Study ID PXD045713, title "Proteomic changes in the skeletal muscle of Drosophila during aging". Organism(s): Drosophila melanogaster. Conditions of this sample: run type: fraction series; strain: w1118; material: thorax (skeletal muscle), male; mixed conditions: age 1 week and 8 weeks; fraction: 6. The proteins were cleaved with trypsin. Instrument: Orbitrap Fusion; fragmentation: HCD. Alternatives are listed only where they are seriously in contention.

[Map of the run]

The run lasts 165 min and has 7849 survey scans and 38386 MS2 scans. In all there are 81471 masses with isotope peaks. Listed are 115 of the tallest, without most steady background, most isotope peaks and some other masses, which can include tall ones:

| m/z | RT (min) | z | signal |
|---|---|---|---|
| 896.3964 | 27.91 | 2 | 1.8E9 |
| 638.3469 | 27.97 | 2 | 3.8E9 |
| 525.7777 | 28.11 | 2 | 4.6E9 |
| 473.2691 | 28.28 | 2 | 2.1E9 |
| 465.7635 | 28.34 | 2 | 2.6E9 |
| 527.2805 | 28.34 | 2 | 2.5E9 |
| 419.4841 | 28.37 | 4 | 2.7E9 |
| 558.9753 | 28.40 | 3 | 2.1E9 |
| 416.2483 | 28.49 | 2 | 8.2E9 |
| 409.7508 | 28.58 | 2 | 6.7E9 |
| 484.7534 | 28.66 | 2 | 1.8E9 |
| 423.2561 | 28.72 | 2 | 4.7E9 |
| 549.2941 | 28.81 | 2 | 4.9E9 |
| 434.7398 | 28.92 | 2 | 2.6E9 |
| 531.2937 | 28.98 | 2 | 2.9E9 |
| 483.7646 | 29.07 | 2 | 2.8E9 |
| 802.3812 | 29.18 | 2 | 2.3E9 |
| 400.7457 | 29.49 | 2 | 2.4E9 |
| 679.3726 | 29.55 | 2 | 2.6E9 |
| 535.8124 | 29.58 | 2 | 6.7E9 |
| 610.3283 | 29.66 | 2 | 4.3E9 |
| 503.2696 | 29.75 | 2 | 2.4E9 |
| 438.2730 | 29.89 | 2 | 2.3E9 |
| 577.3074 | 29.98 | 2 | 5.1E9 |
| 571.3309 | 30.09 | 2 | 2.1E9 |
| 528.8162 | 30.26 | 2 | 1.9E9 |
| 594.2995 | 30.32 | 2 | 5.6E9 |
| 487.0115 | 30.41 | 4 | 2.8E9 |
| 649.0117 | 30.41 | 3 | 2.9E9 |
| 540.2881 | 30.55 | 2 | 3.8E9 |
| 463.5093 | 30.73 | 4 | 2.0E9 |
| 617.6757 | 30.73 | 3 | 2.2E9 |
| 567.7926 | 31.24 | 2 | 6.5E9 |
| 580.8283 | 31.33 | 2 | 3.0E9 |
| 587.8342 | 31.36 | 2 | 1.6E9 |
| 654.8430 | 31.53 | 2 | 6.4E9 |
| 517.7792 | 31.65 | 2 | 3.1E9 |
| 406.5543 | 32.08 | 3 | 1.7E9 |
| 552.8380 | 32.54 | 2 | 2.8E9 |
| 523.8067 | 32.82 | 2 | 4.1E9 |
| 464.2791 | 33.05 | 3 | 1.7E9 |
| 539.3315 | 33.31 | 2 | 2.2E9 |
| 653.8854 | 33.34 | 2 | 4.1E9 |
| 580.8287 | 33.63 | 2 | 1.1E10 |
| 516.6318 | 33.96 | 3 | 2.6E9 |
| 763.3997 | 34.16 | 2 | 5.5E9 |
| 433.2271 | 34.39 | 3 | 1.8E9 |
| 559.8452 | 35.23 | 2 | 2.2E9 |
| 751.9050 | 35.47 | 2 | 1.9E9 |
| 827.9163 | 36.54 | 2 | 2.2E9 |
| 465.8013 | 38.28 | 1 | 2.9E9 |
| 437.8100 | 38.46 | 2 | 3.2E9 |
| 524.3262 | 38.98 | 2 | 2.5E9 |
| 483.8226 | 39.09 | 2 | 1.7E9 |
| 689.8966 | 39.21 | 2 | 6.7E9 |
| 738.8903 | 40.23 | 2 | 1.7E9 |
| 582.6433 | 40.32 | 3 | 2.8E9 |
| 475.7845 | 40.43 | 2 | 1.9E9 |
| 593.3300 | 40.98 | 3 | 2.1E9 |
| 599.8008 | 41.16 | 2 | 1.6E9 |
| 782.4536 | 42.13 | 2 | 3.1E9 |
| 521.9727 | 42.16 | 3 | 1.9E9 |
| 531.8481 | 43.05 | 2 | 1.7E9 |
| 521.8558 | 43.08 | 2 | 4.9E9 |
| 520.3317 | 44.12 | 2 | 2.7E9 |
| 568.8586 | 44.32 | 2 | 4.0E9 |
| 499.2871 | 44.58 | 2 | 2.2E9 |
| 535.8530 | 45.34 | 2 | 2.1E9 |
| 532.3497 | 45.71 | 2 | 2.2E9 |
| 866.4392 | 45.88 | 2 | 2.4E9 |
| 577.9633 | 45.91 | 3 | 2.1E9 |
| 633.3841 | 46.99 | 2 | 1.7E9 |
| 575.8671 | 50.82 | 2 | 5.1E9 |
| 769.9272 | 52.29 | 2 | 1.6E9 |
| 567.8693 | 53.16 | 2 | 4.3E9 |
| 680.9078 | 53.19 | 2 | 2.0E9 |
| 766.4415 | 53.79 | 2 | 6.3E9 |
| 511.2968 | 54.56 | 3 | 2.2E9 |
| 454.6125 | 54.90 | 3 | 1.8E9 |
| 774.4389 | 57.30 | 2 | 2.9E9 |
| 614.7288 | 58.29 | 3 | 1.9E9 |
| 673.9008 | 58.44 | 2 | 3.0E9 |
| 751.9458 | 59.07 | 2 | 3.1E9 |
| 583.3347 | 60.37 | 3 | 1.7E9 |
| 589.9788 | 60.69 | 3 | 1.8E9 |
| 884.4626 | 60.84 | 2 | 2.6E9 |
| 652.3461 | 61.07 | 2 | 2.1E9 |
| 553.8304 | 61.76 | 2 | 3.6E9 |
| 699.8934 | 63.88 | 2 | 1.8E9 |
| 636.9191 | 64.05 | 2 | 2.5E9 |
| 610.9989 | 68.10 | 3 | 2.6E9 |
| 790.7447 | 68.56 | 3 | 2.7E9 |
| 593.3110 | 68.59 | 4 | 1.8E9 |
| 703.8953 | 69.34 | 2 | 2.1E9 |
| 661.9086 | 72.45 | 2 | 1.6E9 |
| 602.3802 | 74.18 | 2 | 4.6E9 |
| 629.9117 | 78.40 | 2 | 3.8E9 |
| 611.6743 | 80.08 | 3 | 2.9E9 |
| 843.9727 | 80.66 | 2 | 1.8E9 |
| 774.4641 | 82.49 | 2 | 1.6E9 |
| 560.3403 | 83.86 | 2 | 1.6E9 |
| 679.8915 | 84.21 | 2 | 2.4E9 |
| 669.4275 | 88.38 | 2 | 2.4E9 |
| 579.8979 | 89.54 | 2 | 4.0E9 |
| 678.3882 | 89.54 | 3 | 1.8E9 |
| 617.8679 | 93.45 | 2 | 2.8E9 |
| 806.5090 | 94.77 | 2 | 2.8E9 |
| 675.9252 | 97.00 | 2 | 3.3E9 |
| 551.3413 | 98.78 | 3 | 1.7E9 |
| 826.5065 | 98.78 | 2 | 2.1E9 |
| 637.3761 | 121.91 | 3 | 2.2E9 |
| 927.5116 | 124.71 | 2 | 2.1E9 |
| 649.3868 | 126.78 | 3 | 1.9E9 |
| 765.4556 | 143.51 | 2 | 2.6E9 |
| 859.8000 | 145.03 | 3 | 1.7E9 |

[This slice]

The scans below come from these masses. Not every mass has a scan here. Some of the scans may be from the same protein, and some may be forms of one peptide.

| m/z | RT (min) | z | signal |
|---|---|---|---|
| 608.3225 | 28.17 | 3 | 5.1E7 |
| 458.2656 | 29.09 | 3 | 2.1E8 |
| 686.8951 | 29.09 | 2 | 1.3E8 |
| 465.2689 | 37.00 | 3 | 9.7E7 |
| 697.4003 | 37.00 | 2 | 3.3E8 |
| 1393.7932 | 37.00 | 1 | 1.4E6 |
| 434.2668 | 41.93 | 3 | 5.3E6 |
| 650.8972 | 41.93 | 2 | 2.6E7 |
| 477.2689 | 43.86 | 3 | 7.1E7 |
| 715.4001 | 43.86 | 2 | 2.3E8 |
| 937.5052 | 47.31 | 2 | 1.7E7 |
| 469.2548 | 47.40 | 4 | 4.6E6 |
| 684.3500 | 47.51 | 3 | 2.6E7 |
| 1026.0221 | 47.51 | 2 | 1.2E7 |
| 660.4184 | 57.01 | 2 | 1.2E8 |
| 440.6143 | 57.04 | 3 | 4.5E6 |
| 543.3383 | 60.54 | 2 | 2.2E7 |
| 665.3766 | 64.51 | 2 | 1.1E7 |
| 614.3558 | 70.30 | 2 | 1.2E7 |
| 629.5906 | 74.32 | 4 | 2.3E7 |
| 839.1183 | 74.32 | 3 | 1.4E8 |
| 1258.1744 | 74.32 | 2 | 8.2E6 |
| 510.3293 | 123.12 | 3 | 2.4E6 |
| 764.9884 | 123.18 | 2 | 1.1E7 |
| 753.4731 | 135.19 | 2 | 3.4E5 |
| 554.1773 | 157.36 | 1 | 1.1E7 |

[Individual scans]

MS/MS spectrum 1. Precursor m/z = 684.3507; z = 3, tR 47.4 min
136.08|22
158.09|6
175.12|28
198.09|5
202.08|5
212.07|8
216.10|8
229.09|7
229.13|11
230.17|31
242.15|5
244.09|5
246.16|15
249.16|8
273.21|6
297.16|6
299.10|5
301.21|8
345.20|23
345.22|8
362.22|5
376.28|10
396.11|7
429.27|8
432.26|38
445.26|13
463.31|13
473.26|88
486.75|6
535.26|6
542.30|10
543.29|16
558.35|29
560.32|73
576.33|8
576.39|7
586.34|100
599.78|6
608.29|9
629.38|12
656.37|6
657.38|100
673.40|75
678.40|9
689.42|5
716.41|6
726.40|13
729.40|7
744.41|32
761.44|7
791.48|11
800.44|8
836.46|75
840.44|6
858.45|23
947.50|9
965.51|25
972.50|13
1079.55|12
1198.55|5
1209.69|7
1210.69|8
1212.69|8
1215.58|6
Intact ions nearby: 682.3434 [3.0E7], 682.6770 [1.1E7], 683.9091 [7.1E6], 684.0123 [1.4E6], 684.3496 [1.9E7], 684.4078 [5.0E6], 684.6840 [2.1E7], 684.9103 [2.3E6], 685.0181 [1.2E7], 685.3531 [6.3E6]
Peptide call: [TMT6plex]-DQLASNNNEYIQSVAR (prob. 99%)
Assignments:
  136.08 imm. Y
  158.09 y1-NH3
  175.12 y1
  198.09 int. QS-H2O
  202.08 int. SN
  216.10 int. QS
  229.09 int. NN
  229.13 y2-NH3
  230.17 whole tag
  242.15 int. QL
  244.09 int. NE
  246.16 y2
  345.20 b1
  345.22 y3
  432.26 y4
  445.26 a2
  473.26 b2
  542.30 y5-H2O
  543.29 y5-NH3
  558.35 a3
  560.32 y5
  586.34 b3
  629.38 a4
  656.37 y6-NH3
  657.38 b4
  673.40 y6
  716.41 a5
  726.40 b5-H2O
  744.41 b5
  836.46 y7
  840.44 b6-H2O
  858.45 b6
  947.50 y8-H2O
  965.51 y8
  972.50 b7
  1079.55 y9
  1198.55 b9-NH3
  1215.58 b9
Apparently also in the isolation window: [TMT6plex]-AQFITSNK[TMT6plex] (2+), giving y1 376.28, b2 429.27, b3 576.33, y4 678.40, b4 689.42, y5 791.48

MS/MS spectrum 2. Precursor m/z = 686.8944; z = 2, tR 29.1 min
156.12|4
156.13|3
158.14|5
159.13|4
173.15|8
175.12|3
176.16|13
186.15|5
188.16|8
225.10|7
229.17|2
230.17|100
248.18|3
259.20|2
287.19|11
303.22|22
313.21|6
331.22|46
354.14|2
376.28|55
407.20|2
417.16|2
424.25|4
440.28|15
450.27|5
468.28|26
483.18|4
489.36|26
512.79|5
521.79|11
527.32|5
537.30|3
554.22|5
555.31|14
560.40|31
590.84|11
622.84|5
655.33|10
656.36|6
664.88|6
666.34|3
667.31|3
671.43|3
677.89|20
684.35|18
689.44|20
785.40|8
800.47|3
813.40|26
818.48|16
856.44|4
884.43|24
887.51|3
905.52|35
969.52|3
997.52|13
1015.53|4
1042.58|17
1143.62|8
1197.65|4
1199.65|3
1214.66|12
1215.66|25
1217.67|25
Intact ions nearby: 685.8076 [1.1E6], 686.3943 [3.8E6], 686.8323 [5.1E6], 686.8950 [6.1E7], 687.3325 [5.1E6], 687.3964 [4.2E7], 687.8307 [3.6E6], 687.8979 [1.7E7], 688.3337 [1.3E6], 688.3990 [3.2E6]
Peptide call: [TMT6plex]-THSEEALK[TMT6plex] (prob. 99%)
Assignments:
  225.10 int. HS
  230.17 whole tag
  303.22 a1
  331.22 b1
  354.14 int. HSE
  376.28 y1
  407.20 b5^2+
  417.16 int. SEEA
  440.28 a2
  450.27 b2-H2O
  468.28 b2
  483.18 int. HSEE
  489.36 y2
  512.79 y7-H2O^2+
  521.79 y7^2+
  527.32 a3
  537.30 b3-H2O
  555.31 b3
  560.40 y3
  656.36 a4
  666.34 b4-H2O
  671.43 y4-H2O
  677.89 precursor-H2O^2+
  684.35 b4
  689.44 y4
  785.40 a5
  800.47 y5-H2O
  813.40 b5
  818.48 y5
  856.44 a6
  884.43 b6
  887.51 y6-H2O
  905.52 y6
  969.52 a7
  997.52 b7
  1042.58 y7

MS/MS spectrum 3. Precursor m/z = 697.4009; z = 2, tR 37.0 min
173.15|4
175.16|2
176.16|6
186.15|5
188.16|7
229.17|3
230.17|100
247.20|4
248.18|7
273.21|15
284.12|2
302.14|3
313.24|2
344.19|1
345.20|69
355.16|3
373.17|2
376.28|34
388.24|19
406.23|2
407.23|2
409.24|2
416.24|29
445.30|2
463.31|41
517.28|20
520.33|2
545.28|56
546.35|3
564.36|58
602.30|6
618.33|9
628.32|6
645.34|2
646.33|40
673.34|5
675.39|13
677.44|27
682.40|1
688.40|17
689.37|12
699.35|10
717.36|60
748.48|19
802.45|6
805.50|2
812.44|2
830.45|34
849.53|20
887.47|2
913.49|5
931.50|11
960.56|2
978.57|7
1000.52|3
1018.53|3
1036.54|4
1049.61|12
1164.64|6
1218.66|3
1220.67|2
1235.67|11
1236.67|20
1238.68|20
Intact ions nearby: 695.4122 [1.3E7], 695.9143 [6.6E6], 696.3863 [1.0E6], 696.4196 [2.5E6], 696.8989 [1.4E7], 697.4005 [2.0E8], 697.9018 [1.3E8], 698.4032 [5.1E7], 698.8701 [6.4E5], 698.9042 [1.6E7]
Peptide call: [TMT6plex]-DAETAITSK[TMT6plex] (prob. 99%)
Assignments:
  230.17 whole tag
  284.12 int. AET-H2O
  302.14 int. AET
  345.20 b1
  373.17 int. AETA
  376.28 y1
  388.24 a2
  416.24 b2
  445.30 y2-H2O
  463.31 y2
  517.28 a3
  545.28 b3
  546.35 y3-H2O
  564.36 y3
  618.33 a4
  628.32 b4-H2O
  646.33 b4
  677.44 y4
  688.40 precursor-H2O^2+
  689.37 a5
  699.35 b5-H2O
  717.36 b5
  748.48 y5
  802.45 a6
  812.44 b6-H2O
  830.45 b6
  849.53 y6
  913.49 b7-H2O
  931.50 b7
  960.56 y7-H2O
  978.57 y7
  1000.52 b8-H2O
  1018.53 b8
  1049.61 y8

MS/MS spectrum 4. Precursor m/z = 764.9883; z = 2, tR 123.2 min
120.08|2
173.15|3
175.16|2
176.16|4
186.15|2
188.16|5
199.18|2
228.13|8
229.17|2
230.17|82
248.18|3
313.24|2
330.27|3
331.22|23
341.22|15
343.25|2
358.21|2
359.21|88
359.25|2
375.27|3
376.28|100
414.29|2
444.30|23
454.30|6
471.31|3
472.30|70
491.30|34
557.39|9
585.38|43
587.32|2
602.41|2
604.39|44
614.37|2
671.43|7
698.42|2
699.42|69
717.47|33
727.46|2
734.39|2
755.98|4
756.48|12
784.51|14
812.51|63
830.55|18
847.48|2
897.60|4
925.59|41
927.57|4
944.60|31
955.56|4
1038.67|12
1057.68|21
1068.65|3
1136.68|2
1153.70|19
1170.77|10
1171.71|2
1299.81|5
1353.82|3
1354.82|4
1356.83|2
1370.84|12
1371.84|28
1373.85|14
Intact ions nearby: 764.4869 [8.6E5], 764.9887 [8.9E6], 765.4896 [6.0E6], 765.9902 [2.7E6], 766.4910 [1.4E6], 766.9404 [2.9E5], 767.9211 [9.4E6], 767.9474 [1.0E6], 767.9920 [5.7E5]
Peptide call: [TMT6plex]-EIINLIIDK[TMT6plex] (prob. 99%)
Assignments:
  228.13 int. IN
  230.17 whole tag
  331.22 a1
  341.22 int. IIN
  359.21 b1
  359.25 y1-NH3
  376.28 y1
  444.30 a2
  454.30 int. IINL
  472.30 b2
  491.30 y2
  557.39 a3
  585.38 b3
  604.39 y3
  671.43 a4
  699.42 b4
  717.47 y4
  755.98 precursor-H2O^2+
  756.48 precursor-NH3^2+
  784.51 a5
  812.51 b5
  830.55 y5
  897.60 a6
  925.59 b6
  927.57 y6-NH3
  944.60 y6
  1038.67 b7
  1057.68 y7
  1136.68 b8-NH3
  1153.70 b8
  1170.77 y8

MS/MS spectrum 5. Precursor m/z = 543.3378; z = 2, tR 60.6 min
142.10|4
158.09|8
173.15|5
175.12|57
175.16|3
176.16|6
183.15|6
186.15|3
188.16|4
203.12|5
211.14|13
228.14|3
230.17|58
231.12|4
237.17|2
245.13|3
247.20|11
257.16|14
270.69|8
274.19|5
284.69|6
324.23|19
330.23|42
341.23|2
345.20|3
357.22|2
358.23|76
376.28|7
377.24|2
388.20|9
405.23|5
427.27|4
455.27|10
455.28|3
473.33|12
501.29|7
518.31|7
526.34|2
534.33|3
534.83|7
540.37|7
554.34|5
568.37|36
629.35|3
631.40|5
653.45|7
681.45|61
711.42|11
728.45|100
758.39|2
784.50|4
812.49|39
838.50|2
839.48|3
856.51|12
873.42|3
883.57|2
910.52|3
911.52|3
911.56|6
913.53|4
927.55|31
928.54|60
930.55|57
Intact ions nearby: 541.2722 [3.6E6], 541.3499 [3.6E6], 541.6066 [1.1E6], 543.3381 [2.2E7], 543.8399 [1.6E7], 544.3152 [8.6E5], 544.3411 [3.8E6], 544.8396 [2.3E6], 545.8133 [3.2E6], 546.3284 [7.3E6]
Peptide call: [TMT6plex]-QPLLMVR (prob. 99%)
Assignments:
  158.09 y1-NH3
  175.12 y1
  183.15 int. PL-CO
  203.12 int. MV-CO
  211.14 int. PL
  230.17 whole tag
  231.12 int. MV
  245.13 int. LM
  257.16 y2-NH3
  274.19 y2
  324.23 int. PLL
  330.23 a1
  358.23 b1
  388.20 y3-NH3
  405.23 y3
  455.27 int. PLLM
  455.28 b2
  501.29 y4-NH3
  518.31 y4
  534.33 precursor-H2O^2+
  534.83 precursor-NH3^2+
  540.37 a3
  554.34 int. PLLMV
  568.37 b3
  631.40 y5
  653.45 a4
  681.45 b4
  711.42 y6-NH3
  728.45 y6
  784.50 a5
  812.49 b5
  883.57 a6
  911.56 b6

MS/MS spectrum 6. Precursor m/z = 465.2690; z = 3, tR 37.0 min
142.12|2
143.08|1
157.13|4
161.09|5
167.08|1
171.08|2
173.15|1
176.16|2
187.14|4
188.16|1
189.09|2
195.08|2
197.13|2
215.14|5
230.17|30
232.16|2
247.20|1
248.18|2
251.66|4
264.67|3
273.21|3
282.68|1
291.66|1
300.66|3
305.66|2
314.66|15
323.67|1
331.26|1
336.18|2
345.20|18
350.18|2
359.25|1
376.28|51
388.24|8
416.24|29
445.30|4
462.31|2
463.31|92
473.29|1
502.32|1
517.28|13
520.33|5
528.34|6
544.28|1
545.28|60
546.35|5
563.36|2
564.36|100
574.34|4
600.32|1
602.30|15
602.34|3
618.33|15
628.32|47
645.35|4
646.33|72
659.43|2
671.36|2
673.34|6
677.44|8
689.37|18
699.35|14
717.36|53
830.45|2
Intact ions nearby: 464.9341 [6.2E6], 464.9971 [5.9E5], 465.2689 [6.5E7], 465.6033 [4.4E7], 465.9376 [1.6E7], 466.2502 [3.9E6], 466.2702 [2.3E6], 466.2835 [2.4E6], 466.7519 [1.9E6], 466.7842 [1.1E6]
The same neutral mass as scan 3, in a different charge state and at about the same time. Shared peaks include that scan's b3, b4, b5, b6, y1, y2, y3 and y4.
Peptide call: [TMT6plex]-DAETAITSK[TMT6plex] (prob. 99%)
Assignments:
  161.09 int. TS-CO
  171.08 int. TS-H2O
  187.14 int. IT-CO
  189.09 int. TS
  197.13 int. IT-H2O
  215.14 int. IT
  230.17 whole tag
  232.16 y2^2+
  282.68 y3^2+
  345.20 b1
  359.25 y1-NH3
  376.28 y1
  388.24 a2
  416.24 b2
  445.30 y2-H2O
  463.31 y2
  517.28 a3
  545.28 b3
  546.35 y3-H2O
  564.36 y3
  618.33 a4
  628.32 b4-H2O
  646.33 b4
  659.43 y4-H2O
  677.44 y4
  689.37 a5
  699.35 b5-H2O
  717.36 b5
  830.45 b6

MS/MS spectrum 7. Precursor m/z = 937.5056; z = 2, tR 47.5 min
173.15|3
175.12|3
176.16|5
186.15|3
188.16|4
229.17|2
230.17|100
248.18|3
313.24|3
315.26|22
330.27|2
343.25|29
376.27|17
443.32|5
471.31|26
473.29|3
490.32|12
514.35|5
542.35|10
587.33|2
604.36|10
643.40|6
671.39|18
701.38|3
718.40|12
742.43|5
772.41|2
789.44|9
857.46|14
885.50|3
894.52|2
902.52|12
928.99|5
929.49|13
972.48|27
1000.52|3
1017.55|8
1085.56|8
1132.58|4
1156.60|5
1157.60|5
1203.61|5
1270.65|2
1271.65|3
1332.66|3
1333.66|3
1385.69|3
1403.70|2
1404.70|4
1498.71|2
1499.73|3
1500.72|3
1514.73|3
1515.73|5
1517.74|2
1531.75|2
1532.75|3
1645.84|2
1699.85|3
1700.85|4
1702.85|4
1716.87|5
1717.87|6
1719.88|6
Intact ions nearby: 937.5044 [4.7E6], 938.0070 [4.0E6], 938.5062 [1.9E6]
Peptide call: [TMT6plex]-IQAEADDLANNNK[TMT6plex] (prob. 99%)
Assignments:
  230.17 whole tag
  315.26 a1
  343.25 b1
  376.27 y1
  443.32 a2
  471.31 b2
  473.29 y2-NH3
  490.32 y2
  514.35 a3
  542.35 b3
  587.33 y3-NH3
  604.36 y3
  643.40 a4
  671.39 b4
  701.38 y4-NH3
  718.40 y4
  742.43 b5
  772.41 y5-NH3
  789.44 y5
  857.46 b6
  885.50 y6-NH3
  902.52 y6
  928.99 precursor-NH3^2+
  972.48 b7
  1000.52 y7-NH3
  1017.55 y7
  1085.56 b8
  1132.58 y8
  1156.60 b9
  1157.60 b9 13C
  1203.61 y9
  1270.65 b10
  1271.65 b10 13C
  1332.66 y10
  1333.66 y10 13C
  1385.69 y11-H2O
  1403.70 y11
  1514.73 y12-NH3
  1515.73 y12-NH3 13C
  1531.75 y12
  1532.75 y12 13C

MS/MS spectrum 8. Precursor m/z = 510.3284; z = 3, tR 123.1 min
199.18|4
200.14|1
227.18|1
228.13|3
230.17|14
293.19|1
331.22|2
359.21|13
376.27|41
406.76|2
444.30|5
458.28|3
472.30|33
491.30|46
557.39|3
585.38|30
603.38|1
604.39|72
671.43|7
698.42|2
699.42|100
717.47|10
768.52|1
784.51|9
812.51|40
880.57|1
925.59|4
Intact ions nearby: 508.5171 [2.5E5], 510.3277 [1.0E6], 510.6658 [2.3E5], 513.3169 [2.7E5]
Same neutral mass as scan 4, in a different charge state and at about the same time. Shared peaks include scan 4's b3, b4, b5, b6, y1, y2, y3 and y4.
Peptide call: [TMT6plex]-EIINLIIDK[TMT6plex] (prob. 99%)
Assignments:
  199.18 int. II-CO
  200.14 int. IN-CO
  227.18 int. II
  228.13 int. IN
  230.17 whole tag
  331.22 a1
  359.21 b1
  376.27 y1
  444.30 a2
  472.30 b2
  491.30 y2
  557.39 a3
  585.38 b3
  604.39 y3
  671.43 a4
  699.42 b4
  717.47 y4
  784.51 a5
  812.51 b5
  925.59 b6

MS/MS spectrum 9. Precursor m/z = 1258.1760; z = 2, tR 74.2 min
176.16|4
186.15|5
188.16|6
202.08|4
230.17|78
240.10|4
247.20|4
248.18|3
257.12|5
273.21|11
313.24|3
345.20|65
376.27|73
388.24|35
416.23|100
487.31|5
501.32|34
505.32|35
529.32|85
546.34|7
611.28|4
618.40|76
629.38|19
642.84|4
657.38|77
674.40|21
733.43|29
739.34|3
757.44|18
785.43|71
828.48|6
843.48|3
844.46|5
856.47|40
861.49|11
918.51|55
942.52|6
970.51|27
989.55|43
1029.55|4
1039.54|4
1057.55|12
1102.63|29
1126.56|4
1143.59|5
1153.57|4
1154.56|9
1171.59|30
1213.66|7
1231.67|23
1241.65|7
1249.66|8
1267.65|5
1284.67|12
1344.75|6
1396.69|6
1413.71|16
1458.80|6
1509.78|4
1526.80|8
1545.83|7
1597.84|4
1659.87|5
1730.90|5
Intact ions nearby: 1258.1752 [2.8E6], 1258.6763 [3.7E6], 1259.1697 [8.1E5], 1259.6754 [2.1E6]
Peptide call: [TMT6plex]-DAIQQANSNIELAGQDLEK[TMT6plex] (prob. 99%)
Assignments:
  202.08 int. NS
  230.17 whole tag
  257.12 int. QQ
  345.20 b1
  376.27 y1
  388.24 a2
  416.23 b2
  487.31 y2-H2O
  501.32 a3
  505.32 y2
  529.32 b3
  618.40 y3
  629.38 a4
  657.38 b4
  733.43 y4
  757.44 a5
  785.43 b5
  828.48 a6
  843.48 y5-H2O
  844.46 y5-NH3
  856.47 b6
  861.49 y5
  918.51 y6
  942.52 a7
  970.51 b7
  989.55 y7
  1029.55 a8
  1039.54 b8-H2O
  1057.55 b8
  1102.63 y8
  1143.59 a9
  1153.57 b9-H2O
  1154.56 b9-NH3
  1171.59 b9
  1213.66 y9-H2O
  1231.67 y9
  1249.66 precursor-NH3^2+
  1267.65 b10-NH3
  1284.67 b10
  1344.75 y10
  1396.69 b11-NH3
  1413.71 b11
  1458.80 y11
  1509.78 b12-NH3
  1526.80 b12
  1545.83 y12
  1597.84 b13
  1659.87 y13
  1730.90 y14

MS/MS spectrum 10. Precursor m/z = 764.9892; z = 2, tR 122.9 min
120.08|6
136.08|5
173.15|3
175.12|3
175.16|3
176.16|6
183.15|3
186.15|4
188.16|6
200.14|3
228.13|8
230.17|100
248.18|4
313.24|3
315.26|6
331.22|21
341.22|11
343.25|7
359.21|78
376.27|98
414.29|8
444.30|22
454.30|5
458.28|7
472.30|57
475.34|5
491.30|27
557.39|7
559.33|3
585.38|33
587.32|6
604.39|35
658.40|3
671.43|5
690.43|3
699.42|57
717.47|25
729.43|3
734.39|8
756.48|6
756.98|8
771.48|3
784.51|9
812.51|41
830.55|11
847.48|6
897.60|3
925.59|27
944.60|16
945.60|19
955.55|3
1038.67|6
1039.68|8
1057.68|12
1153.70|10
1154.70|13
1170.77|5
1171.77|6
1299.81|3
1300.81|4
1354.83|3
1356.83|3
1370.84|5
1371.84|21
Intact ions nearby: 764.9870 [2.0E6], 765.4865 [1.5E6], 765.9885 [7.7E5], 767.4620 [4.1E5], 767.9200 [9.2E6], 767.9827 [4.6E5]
The same neutral mass as scan 8, at another charge and at about the same time. Shared peaks include scan 8's b3, b4, b5, b6, y1, y2, y3 and y4.
Peptide call: [TMT6plex]-EIINLIIDK[TMT6plex] (prob. 99%)
Assignments:
  200.14 int. IN-CO
  228.13 int. IN
  230.17 whole tag
  331.22 a1
  341.22 int. IIN
  359.21 b1
  376.27 y1
  444.30 a2
  454.30 int. IINL
  472.30 b2
  491.30 y2
  557.39 a3
  585.38 b3
  604.39 y3
  671.43 a4
  699.42 b4
  717.47 y4
  756.48 precursor-NH3^2+
  756.98 precursor-NH3^2+ 13C
  784.51 a5
  812.51 b5
  830.55 y5
  897.60 a6
  925.59 b6
  944.60 y6
  945.60 y6 13C
  1038.67 b7
  1039.68 y7-H2O
  1057.68 y7
  1153.70 b8
  1154.70 b8 13C
  1170.77 y8
  1171.77 y8 13C

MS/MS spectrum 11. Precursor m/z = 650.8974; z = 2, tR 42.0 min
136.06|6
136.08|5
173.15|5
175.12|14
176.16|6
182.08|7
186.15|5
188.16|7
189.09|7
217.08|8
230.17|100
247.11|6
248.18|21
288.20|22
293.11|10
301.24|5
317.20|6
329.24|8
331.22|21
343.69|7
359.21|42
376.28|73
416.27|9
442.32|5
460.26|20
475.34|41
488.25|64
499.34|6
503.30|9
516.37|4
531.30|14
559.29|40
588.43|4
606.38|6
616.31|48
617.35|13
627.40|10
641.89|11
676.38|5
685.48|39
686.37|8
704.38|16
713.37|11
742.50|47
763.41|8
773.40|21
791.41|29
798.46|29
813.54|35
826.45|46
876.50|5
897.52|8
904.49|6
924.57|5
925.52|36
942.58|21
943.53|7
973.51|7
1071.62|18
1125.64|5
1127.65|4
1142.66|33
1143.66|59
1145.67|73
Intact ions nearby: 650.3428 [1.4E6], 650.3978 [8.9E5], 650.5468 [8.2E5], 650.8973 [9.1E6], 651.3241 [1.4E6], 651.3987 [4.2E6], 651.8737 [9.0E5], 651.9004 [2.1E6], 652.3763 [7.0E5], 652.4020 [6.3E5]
Peptide call: [TMT6plex]-EEAGPIVK[TMT6plex] (prob. 99%)
Assignments:
  230.17 whole tag
  331.22 a1
  359.21 b1
  376.28 y1
  460.26 a2
  475.34 y2
  488.25 b2
  531.30 a3
  559.29 b3
  588.43 y3
  616.31 b4
  641.89 precursor-H2O^2+
  685.48 y4
  713.37 b5
  742.50 y5
  798.46 a6
  813.54 y6
  826.45 b6
  897.52 a7
  924.57 y7-H2O
  925.52 b7
  942.58 y7

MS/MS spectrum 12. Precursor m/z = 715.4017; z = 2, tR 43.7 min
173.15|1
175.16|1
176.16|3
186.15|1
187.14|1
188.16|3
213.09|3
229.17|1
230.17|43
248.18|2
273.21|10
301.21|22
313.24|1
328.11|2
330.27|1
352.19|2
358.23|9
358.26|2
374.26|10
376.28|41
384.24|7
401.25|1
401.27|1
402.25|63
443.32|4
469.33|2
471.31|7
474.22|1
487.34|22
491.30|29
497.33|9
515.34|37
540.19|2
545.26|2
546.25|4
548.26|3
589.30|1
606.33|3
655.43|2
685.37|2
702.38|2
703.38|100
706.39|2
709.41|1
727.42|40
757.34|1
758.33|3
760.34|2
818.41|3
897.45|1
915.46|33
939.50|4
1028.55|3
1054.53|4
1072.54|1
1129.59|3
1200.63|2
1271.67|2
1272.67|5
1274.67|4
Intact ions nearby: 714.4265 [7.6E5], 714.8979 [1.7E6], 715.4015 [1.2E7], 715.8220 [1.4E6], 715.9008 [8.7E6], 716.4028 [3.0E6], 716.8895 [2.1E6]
Peptide call: [TMT6plex]-ATIPDPDDK[TMT6plex] (prob. 99%)
Assignments:
  213.09 int. PD
  230.17 whole tag
  273.21 a1
  301.21 b1
  328.11 int. DPD
  352.19 y4^2+
  358.26 y1-H2O
  374.26 a2
  376.28 y1
  384.24 b2-H2O
  402.25 b2
  487.34 a3
  491.30 y2
  497.33 b3-H2O
  515.34 b3
  540.19 int. PDPDD
  589.30 y3-NH3
  606.33 y3
  685.37 y4-H2O
  703.38 y4
  706.39 precursor-H2O^2+
  709.41 b5-H2O
  727.42 b5
  818.41 y5
  897.45 y6-H2O
  915.46 y6
  939.50 b7
  1028.55 y7
  1054.53 b8
  1129.59 y8

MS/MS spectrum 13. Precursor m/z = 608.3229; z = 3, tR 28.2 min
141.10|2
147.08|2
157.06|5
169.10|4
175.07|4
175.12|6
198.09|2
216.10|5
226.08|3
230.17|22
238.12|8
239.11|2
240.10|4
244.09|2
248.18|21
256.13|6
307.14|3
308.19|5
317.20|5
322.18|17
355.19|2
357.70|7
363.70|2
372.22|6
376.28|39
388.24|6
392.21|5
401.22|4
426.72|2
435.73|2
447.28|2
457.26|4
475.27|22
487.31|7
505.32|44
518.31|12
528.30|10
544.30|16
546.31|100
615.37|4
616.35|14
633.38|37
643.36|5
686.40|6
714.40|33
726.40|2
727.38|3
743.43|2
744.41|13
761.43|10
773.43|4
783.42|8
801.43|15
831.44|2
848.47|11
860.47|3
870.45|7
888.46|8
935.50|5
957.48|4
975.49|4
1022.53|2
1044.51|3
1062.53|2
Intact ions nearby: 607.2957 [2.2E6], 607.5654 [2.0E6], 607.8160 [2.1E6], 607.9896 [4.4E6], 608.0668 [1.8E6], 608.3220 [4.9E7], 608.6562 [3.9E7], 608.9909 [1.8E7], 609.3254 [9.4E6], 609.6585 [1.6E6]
Peptide call: [TMT6plex]-SASAPASSSSQQEK[TMT6plex] (prob. 99%)
Assignments:
  141.10 int. AP-CO
  147.08 int. SS-CO
  157.06 int. SS-H2O
  169.10 int. AP
  175.07 int. SS
  198.09 int. SQ-H2O
  216.10 int. SQ
  230.17 whole tag
  238.12 int. SAP-H2O
  256.13 int. SAP
  308.19 y3-H2O^2+
  317.20 b1
  372.22 y4-H2O^2+
  376.28 y1
  388.24 b2
  447.28 a3
  457.26 b3-H2O
  475.27 b3
  487.31 y2-H2O
  505.32 y2
  518.31 a4
  528.30 b4-H2O
  546.31 b4
  615.37 y3-H2O
  616.35 y3-NH3
  633.38 y3
  643.36 b5
  686.40 a6
  714.40 b6
  743.43 y4-H2O
  744.41 y4-NH3
  761.43 y4
  773.43 a7
  783.42 b7-H2O
  801.43 b7
  831.44 y5-NH3
  848.47 y5
  860.47 a8
  870.45 b8-H2O
  888.46 b8
  935.50 y6
  957.48 b9-H2O
  975.49 b9
  1022.53 y7
  1044.51 b10-H2O
  1062.53 b10

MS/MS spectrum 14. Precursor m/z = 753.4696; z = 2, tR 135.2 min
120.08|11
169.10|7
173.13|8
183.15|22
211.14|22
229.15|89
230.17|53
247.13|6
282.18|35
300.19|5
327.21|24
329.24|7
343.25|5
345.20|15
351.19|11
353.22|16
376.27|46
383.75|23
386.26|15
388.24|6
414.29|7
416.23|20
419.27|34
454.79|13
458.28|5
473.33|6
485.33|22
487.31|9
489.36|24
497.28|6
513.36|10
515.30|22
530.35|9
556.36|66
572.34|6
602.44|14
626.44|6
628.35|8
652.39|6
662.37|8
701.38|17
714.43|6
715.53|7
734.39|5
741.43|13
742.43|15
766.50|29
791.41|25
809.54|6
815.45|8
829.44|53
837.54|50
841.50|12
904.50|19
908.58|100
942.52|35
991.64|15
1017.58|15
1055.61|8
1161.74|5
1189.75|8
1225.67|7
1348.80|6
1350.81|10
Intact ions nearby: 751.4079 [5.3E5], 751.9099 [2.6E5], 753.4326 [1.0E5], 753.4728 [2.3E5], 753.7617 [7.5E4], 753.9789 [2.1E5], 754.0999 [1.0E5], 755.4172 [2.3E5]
Peptide call: [TMT6plex]-DAVFELLLK[TMT6plex] (prob. 99%)
Assignments:
  120.08 imm. F
  230.17 whole tag
  345.20 b1
  376.27 y1
  388.24 a2
  416.23 b2
  487.31 a3
  489.36 y2
  515.30 b3
  602.44 y3
  662.37 b4
  715.53 y4
  791.41 b5
  904.50 b6
  991.64 y6
  1017.58 b7
  1161.74 y8

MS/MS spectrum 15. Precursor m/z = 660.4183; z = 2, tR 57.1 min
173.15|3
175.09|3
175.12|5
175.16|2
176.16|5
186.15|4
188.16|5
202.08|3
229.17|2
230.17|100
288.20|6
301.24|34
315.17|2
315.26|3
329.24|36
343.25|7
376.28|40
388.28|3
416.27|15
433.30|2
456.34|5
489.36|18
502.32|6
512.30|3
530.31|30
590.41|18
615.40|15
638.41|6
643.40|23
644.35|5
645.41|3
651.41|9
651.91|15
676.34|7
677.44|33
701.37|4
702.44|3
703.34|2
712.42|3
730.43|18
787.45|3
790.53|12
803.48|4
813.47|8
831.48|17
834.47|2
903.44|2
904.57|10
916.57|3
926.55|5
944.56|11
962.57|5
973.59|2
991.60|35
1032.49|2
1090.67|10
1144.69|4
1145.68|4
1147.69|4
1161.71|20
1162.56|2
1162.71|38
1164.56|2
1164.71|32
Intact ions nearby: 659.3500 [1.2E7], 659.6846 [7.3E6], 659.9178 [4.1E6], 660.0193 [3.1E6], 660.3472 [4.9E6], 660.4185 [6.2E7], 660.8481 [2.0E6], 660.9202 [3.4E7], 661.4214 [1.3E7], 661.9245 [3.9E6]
Peptide call: [TMT6plex]-VSNLSTLK[TMT6plex] (prob. 99%)
Assignments:
  202.08 int. SN
  230.17 whole tag
  301.24 a1
  315.17 int. SNL
  329.24 b1
  376.28 y1
  388.28 a2
  416.27 b2
  489.36 y2
  502.32 a3
  512.30 b3-H2O
  530.31 b3
  590.41 y3
  615.40 a4
  643.40 b4
  651.41 precursor-H2O^2+
  651.91 precursor-NH3^2+
  677.44 y4
  702.44 a5
  712.42 b5-H2O
  730.43 b5
  790.53 y5
  803.48 a6
  813.47 b6-H2O
  831.48 b6
  904.57 y6
  916.57 a7
  926.55 b7-H2O
  944.56 b7
  973.59 y7-H2O
  991.60 y7

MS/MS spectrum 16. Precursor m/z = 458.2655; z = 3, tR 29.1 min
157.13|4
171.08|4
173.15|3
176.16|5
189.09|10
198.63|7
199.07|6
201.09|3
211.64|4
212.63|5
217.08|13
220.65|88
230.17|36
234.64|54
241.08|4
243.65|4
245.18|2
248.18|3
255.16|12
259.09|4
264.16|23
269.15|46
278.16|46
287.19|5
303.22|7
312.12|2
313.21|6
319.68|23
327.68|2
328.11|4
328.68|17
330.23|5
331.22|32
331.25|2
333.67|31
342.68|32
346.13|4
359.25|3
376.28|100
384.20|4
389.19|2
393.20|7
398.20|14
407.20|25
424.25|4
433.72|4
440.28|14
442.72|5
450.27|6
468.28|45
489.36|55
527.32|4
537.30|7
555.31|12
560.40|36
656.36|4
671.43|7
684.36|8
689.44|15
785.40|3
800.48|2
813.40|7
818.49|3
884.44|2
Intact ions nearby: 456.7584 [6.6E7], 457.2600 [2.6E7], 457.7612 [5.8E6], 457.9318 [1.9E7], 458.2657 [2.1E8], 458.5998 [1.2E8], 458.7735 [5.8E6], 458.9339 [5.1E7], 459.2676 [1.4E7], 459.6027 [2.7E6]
Same neutral mass as scan 2, in a different charge state and at about the same time. Recurring here: scan 2's b5, b5^2+, b6, y1, y2, y3, y4 and y5.
Peptide call: [TMT6plex]-THSEEALK[TMT6plex] (prob. 99%)
Assignments:
  189.09 int. SE-CO
  199.07 int. SE-H2O
  201.09 int. EA
  217.08 int. SE
  230.17 whole tag
  234.64 b2^2+
  241.08 int. EE-H2O
  245.18 y2^2+
  259.09 int. EE
  269.15 b3-H2O^2+
  278.16 b3^2+
  303.22 a1
  328.11 int. SEE-H2O
  331.22 b1
  333.67 b4-H2O^2+
  342.68 b4^2+
  346.13 int. SEE
  359.25 y1-NH3
  376.28 y1
  398.20 b5-H2O^2+
  407.20 b5^2+
  433.72 b6-H2O^2+
  440.28 a2
  442.72 b6^2+
  450.27 b2-H2O
  468.28 b2
  489.36 y2
  527.32 a3
  537.30 b3-H2O
  555.31 b3
  560.40 y3
  656.36 a4
  671.43 y4-H2O
  684.36 b4
  689.44 y4
  785.40 a5
  800.48 y5-H2O
  813.40 b5
  818.49 y5
  884.44 b6

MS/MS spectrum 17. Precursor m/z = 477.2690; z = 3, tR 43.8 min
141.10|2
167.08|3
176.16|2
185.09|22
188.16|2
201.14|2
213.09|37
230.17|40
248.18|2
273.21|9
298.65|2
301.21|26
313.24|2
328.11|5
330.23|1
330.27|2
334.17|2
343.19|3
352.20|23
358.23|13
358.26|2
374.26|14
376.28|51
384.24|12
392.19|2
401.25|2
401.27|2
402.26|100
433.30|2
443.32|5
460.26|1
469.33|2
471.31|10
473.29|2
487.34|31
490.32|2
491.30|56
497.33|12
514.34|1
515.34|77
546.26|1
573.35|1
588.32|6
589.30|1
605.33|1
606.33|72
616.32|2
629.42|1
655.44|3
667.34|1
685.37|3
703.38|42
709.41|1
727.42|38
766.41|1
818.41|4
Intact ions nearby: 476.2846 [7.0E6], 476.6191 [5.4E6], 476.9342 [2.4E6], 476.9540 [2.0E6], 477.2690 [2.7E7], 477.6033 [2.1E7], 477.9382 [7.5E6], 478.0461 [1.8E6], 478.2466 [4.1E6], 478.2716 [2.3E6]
Same neutral mass as scan 12, at another charge and at about the same time. Shared peaks include scan 12's b3, b5, y1, y2, y3, y4, y4^2+ and y5.
Peptide call: [TMT6plex]-ATIPDPDDK[TMT6plex] (prob. 99%)
Assignments:
  185.09 int. PD-CO
  213.09 int. PD
  230.17 whole tag
  273.21 a1
  301.21 b1
  328.11 int. DPD
  343.19 y4-H2O^2+
  352.20 y4^2+
  358.26 y1-H2O
  374.26 a2
  376.28 y1
  384.24 b2-H2O
  402.26 b2
  473.29 y2-H2O
  487.34 a3
  491.30 y2
  497.33 b3-H2O
  515.34 b3
  588.32 y3-H2O
  589.30 y3-NH3
  606.33 y3
  685.37 y4-H2O
  703.38 y4
  709.41 b5-H2O
  727.42 b5
  818.41 y5

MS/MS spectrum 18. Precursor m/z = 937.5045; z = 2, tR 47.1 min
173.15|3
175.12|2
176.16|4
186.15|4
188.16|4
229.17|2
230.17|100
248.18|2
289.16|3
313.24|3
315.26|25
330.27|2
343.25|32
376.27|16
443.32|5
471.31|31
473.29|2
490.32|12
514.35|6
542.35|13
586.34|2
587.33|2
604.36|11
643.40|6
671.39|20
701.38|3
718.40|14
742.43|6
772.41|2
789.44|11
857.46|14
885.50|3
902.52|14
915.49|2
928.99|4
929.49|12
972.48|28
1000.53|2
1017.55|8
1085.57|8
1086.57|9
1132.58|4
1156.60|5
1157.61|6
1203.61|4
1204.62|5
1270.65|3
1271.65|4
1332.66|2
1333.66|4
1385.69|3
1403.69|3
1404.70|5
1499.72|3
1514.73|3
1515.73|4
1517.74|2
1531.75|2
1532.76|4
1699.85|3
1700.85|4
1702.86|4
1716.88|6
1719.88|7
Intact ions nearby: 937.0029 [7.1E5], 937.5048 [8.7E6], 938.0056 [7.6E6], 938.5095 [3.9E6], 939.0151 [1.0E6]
The same precursor as scan 7 and at about the same time. Shared peaks include scan 7's y5, y6, y7, y8, y9, y10, y11 and y12.
Peptide call: [TMT6plex]-IQAEADDLANNNK[TMT6plex] (prob. 99%)
Assignments:
  230.17 whole tag
  315.26 a1
  343.25 b1
  376.27 y1
  443.32 a2
  471.31 b2
  473.29 y2-NH3
  490.32 y2
  514.35 a3
  542.35 b3
  587.33 y3-NH3
  604.36 y3
  643.40 a4
  671.39 b4
  701.38 y4-NH3
  718.40 y4
  742.43 b5
  772.41 y5-NH3
  789.44 y5
  857.46 b6
  885.50 y6-NH3
  902.52 y6
  928.99 precursor-NH3^2+
  972.48 b7
  1000.53 y7-NH3
  1017.55 y7
  1085.57 b8
  1086.57 b8 13C
  1132.58 y8
  1156.60 b9
  1157.61 b9 13C
  1203.61 y9
  1204.62 y9 13C
  1270.65 b10
  1271.65 b10 13C
  1332.66 y10
  1385.69 y11-H2O
  1403.69 y11
  1404.70 y11 13C
  1514.73 y12-NH3
  1515.73 y12-NH3 13C
  1531.75 y12
  1532.76 y12 13C

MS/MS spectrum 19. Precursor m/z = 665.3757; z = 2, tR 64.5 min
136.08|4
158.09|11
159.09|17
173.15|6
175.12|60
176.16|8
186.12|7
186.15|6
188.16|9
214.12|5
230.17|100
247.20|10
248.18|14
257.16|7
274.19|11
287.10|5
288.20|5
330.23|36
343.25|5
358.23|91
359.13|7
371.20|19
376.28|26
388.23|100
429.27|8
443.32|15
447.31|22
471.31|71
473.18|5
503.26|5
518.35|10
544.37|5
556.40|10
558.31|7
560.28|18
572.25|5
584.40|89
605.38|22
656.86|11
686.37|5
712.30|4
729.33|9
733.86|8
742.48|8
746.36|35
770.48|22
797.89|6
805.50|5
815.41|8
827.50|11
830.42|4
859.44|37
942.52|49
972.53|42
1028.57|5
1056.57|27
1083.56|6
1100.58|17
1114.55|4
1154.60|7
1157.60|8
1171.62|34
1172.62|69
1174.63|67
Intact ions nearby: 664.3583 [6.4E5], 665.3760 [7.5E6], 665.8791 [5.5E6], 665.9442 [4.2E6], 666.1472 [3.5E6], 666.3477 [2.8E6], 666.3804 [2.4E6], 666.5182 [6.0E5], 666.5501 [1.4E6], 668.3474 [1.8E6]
Peptide call: [TMT6plex]-QLLWGDNVR (prob. 99%)
Assignments:
  158.09 y1-NH3
  159.09 imm. W
  175.12 y1
  186.12 int. NV-CO
  214.12 int. NV
  230.17 whole tag
  257.16 y2-NH3
  274.19 y2
  287.10 int. GDN
  330.23 a1
  358.23 b1
  359.13 int. WGD
  371.20 y3-NH3
  388.23 y3
  443.32 a2
  471.31 b2
  473.18 int. WGDN
  503.26 y4
  556.40 a3
  560.28 y5
  584.40 b3
  656.86 precursor-NH3^2+
  729.33 y6-NH3
  742.48 a4
  746.36 y6
  770.48 b4
  827.50 b5
  859.44 y7
  942.52 b6
  972.53 y8
  1028.57 a7
  1056.57 b7

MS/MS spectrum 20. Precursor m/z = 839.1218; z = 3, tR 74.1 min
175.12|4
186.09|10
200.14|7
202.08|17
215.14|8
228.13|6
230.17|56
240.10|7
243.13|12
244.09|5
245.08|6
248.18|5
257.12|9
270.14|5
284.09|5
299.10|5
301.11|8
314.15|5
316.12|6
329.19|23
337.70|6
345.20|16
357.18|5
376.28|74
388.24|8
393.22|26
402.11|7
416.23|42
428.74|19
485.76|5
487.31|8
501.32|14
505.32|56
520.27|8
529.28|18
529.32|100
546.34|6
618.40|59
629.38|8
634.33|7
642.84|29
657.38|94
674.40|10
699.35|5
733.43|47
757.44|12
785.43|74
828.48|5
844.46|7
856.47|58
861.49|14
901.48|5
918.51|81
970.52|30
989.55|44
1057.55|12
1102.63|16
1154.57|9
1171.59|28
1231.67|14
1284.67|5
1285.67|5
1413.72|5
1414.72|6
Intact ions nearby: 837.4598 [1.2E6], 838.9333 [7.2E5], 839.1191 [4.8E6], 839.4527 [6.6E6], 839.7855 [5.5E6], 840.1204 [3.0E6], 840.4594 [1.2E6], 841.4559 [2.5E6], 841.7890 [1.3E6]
Same neutral mass as scan 9, at another charge and at about the same time. The peaks in common include that scan's y2, y3, y4, y5, y6, y7, y8 and y9.
Peptide call: [TMT6plex]-DAIQQANSNIELAGQDLEK[TMT6plex] (prob. 99%)
Assignments:
  186.09 int. AN
  200.14 int. NI-CO
  202.08 int. NS
  215.14 int. IE-CO
  228.13 int. NI
  230.17 whole tag
  243.13 int. IE
  244.09 int. QD
  257.12 int. QQ
  301.11 int. GQD
  314.15 int. QAN
  316.12 int. NSN
  345.20 b1
  357.18 int. NIE
  376.28 y1
  388.24 a2
  416.23 b2
  487.31 y2-H2O
  501.32 a3
  505.32 y2
  529.32 b3
  618.40 y3
  629.38 a4
  657.38 b4
  733.43 y4
  757.44 a5
  785.43 b5
  828.48 a6
  844.46 y5-NH3
  856.47 b6
  861.49 y5
  901.48 y6-NH3
  918.51 y6
  970.52 b7
  989.55 y7
  1057.55 b8
  1102.63 y8
  1154.57 b9-NH3
  1171.59 b9
  1231.67 y9
  1284.67 b10
  1285.67 b10 13C
  1413.72 b11
  1414.72 b11 13C

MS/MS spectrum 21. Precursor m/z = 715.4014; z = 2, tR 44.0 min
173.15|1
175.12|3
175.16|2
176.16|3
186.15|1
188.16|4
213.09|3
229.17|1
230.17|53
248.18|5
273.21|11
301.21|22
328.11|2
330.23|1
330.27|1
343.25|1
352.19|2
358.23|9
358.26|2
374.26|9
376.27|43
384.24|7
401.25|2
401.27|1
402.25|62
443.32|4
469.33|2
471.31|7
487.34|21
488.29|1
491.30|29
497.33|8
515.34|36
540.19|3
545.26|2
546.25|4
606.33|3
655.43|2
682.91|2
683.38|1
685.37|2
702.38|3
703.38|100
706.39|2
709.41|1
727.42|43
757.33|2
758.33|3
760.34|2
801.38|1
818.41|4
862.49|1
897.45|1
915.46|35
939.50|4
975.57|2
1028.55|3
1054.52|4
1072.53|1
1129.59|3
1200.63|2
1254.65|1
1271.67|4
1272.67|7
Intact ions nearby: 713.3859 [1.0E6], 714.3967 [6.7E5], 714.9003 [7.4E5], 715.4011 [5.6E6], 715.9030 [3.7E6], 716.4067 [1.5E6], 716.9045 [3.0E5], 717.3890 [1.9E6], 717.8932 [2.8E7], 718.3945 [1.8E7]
Same precursor as scan 12 and at about the same time. Recurring here: scan 12's y2, y3, y4, y4^2+, y5, y6, y7 and y8.
Peptide call: [TMT6plex]-ATIPDPDDK[TMT6plex] (prob. 99%)
Assignments:
  213.09 int. PD
  230.17 whole tag
  273.21 a1
  301.21 b1
  328.11 int. DPD
  352.19 y4^2+
  358.26 y1-H2O
  374.26 a2
  376.27 y1
  384.24 b2-H2O
  402.25 b2
  487.34 a3
  491.30 y2
  497.33 b3-H2O
  515.34 b3
  540.19 int. PDPDD
  606.33 y3
  685.37 y4-H2O
  703.38 y4
  706.39 precursor-H2O^2+
  709.41 b5-H2O
  727.42 b5
  801.38 y5-NH3
  818.41 y5
  897.45 y6-H2O
  915.46 y6
  939.50 b7
  1028.55 y7
  1054.52 b8
  1129.59 y8

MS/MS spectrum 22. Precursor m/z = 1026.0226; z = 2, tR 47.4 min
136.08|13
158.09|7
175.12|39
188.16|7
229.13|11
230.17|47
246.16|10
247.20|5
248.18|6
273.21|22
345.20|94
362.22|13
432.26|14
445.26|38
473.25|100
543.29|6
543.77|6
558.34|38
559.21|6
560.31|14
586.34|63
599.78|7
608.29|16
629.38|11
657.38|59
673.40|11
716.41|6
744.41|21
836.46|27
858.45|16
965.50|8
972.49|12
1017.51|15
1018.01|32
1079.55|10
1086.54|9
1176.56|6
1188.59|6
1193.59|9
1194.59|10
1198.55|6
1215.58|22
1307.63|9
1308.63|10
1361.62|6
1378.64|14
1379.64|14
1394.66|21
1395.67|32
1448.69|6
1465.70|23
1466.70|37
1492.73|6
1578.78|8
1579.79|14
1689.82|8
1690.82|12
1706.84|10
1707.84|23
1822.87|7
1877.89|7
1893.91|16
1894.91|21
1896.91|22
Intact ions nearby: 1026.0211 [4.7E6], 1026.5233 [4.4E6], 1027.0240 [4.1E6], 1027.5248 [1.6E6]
Same neutral mass as scan 1, at another charge and at about the same time. The peaks in common include that scan's y1, y2, y4, y5, y6, y7, y8 and y9.
Peptide call: [TMT6plex]-DQLASNNNEYIQSVAR (prob. 99%)
Assignments:
  136.08 imm. Y
  158.09 y1-NH3
  175.12 y1
  229.13 y2-NH3
  230.17 whole tag
  246.16 y2
  345.20 b1
  432.26 y4
  445.26 a2
  473.25 b2
  543.29 y5-NH3
  558.34 a3
  560.31 y5
  586.34 b3
  629.38 a4
  657.38 b4
  673.40 y6
  716.41 a5
  744.41 b5
  836.46 y7
  858.45 b6
  965.50 y8
  972.49 b7
  1017.51 precursor-NH3^2+
  1018.01 precursor-NH3^2+ 13C
  1079.55 y9
  1086.54 b8
  1176.56 y10-NH3
  1193.59 y10
  1194.59 y10 13C
  1198.55 b9-NH3
  1215.58 b9
  1307.63 y11
  1308.63 y11 13C
  1361.62 b10-NH3
  1378.64 b10
  1379.64 b10 13C
  1394.66 y12
  1395.67 y12 13C
  1448.69 y13-NH3
  1465.70 y13
  1466.70 y13 13C
  1578.78 y14
  1579.79 y14 13C

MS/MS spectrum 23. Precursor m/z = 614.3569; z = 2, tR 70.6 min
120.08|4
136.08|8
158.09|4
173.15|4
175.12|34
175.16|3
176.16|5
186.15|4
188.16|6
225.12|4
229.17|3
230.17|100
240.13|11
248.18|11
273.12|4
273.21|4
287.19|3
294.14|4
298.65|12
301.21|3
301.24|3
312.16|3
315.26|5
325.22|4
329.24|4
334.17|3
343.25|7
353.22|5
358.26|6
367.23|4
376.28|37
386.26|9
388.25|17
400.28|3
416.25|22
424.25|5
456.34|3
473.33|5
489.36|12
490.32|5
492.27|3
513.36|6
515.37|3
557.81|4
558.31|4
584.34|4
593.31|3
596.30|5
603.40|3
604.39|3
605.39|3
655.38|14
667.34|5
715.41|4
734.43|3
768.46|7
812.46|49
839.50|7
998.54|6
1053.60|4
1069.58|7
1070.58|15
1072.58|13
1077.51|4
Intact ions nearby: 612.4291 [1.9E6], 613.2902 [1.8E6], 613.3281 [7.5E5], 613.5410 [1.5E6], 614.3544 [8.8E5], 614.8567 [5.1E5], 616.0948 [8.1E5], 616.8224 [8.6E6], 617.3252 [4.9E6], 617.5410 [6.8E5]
Peptide call: [TMT6plex]-WPAAIAVDR (prob. 99%)
Assignments:
  158.09 y1-NH3
  175.12 y1
  230.17 whole tag
  240.13 int. PAA
  273.12 y2-NH3
  353.22 int. PAAI
  388.25 a1
  416.25 b1
  424.25 int. PAAIA
  584.34 b3
  655.38 b4
  715.41 y7
  768.46 b5
  812.46 y8
  839.50 b6
  1053.60 b8

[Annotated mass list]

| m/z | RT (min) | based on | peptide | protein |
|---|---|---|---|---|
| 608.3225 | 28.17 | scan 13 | [TMT6plex]-SASAPASSSSQQEK[TMT6plex] | mindy3 |
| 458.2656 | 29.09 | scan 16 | [TMT6plex]-THSEEALK[TMT6plex] | LanB1 |
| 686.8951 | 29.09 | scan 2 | [TMT6plex]-THSEEALK[TMT6plex] | LanB1 |
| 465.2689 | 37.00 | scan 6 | [TMT6plex]-DAETAITSK[TMT6plex] | LanB1 |
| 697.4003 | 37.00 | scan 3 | [TMT6plex]-DAETAITSK[TMT6plex] | LanB1 |
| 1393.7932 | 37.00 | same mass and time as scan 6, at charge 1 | [TMT6plex]-DAETAITSK[TMT6plex] | LanB1 |
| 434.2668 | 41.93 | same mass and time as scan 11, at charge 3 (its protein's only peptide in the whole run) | [TMT6plex]-EEAGPIVK[TMT6plex] | RE12402p (Q9VHQ5) (rests on one peptide) |
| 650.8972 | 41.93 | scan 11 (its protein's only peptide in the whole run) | [TMT6plex]-EEAGPIVK[TMT6plex] | RE12402p (Q9VHQ5) (rests on one peptide) |
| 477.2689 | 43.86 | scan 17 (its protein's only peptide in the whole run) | [TMT6plex]-ATIPDPDDK[TMT6plex] | Calr (rests on one peptide) |
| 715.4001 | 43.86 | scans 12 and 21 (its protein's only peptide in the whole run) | [TMT6plex]-ATIPDPDDK[TMT6plex] | Calr (rests on one peptide) |
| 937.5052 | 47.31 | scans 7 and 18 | [TMT6plex]-IQAEADDLANNNK[TMT6plex] | LanB1 |
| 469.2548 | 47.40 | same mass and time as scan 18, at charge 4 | [TMT6plex]-IQAEADDLANNNK[TMT6plex] | LanB1 |
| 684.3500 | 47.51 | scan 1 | [TMT6plex]-DQLASNNNEYIQSVAR | VhaSFD |
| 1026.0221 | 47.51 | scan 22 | [TMT6plex]-DQLASNNNEYIQSVAR | VhaSFD |
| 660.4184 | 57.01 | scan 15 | [TMT6plex]-VSNLSTLK[TMT6plex] | LanB1 |
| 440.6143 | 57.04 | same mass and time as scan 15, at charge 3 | [TMT6plex]-VSNLSTLK[TMT6plex] | LanB1 |
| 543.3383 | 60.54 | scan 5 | [TMT6plex]-QPLLMVR | Cyp9f2 |
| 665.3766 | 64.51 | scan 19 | [TMT6plex]-QLLWGDNVR | mindy3 |
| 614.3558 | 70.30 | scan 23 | [TMT6plex]-WPAAIAVDR | Cyp9f2 |
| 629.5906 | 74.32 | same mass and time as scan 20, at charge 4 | [TMT6plex]-DAIQQANSNIELAGQDLEK[TMT6plex] | LanB1 |
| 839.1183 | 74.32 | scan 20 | [TMT6plex]-DAIQQANSNIELAGQDLEK[TMT6plex] | LanB1 |
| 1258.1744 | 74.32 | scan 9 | [TMT6plex]-DAIQQANSNIELAGQDLEK[TMT6plex] | LanB1 |
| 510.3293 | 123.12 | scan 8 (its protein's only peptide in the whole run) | [TMT6plex]-EIINLIIDK[TMT6plex] | phospholipase A2 (Q29R25) (rests on one peptide) |
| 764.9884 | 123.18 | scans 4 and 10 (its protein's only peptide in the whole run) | [TMT6plex]-EIINLIIDK[TMT6plex] | phospholipase A2 (Q29R25) (rests on one peptide) |
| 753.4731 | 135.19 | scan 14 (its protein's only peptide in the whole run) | [TMT6plex]-DAVFELLLK[TMT6plex] | Fatty acyl-CoA reductase (Q9VES7) (rests on one peptide) |
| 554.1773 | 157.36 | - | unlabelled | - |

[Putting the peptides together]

- Scans 2, 3, 6, 7, 9, 15, 16, 18 and 20: 5 peptides of Laminin subunit beta-1 (LanB1, P11046). These scans cover residues 1339-1346, 1370-1382, 1437-1444, 1448-1456 and 1613-1631 of its 1788 residues.
- Scans 5 and 23: 2 peptides of Probable cytochrome P450 9f2 (Cyp9f2, Q9VG82). These scans cover residues 78-84 and 381-389 of its 516 residues.
- Scans 13 and 19: 2 peptides of Ubiquitin carboxyl-terminal hydrolase MINDY-3 homolog (mindy3, Q9VWN5). These scans cover residues 72-85 and 102-110 of its 560 residues.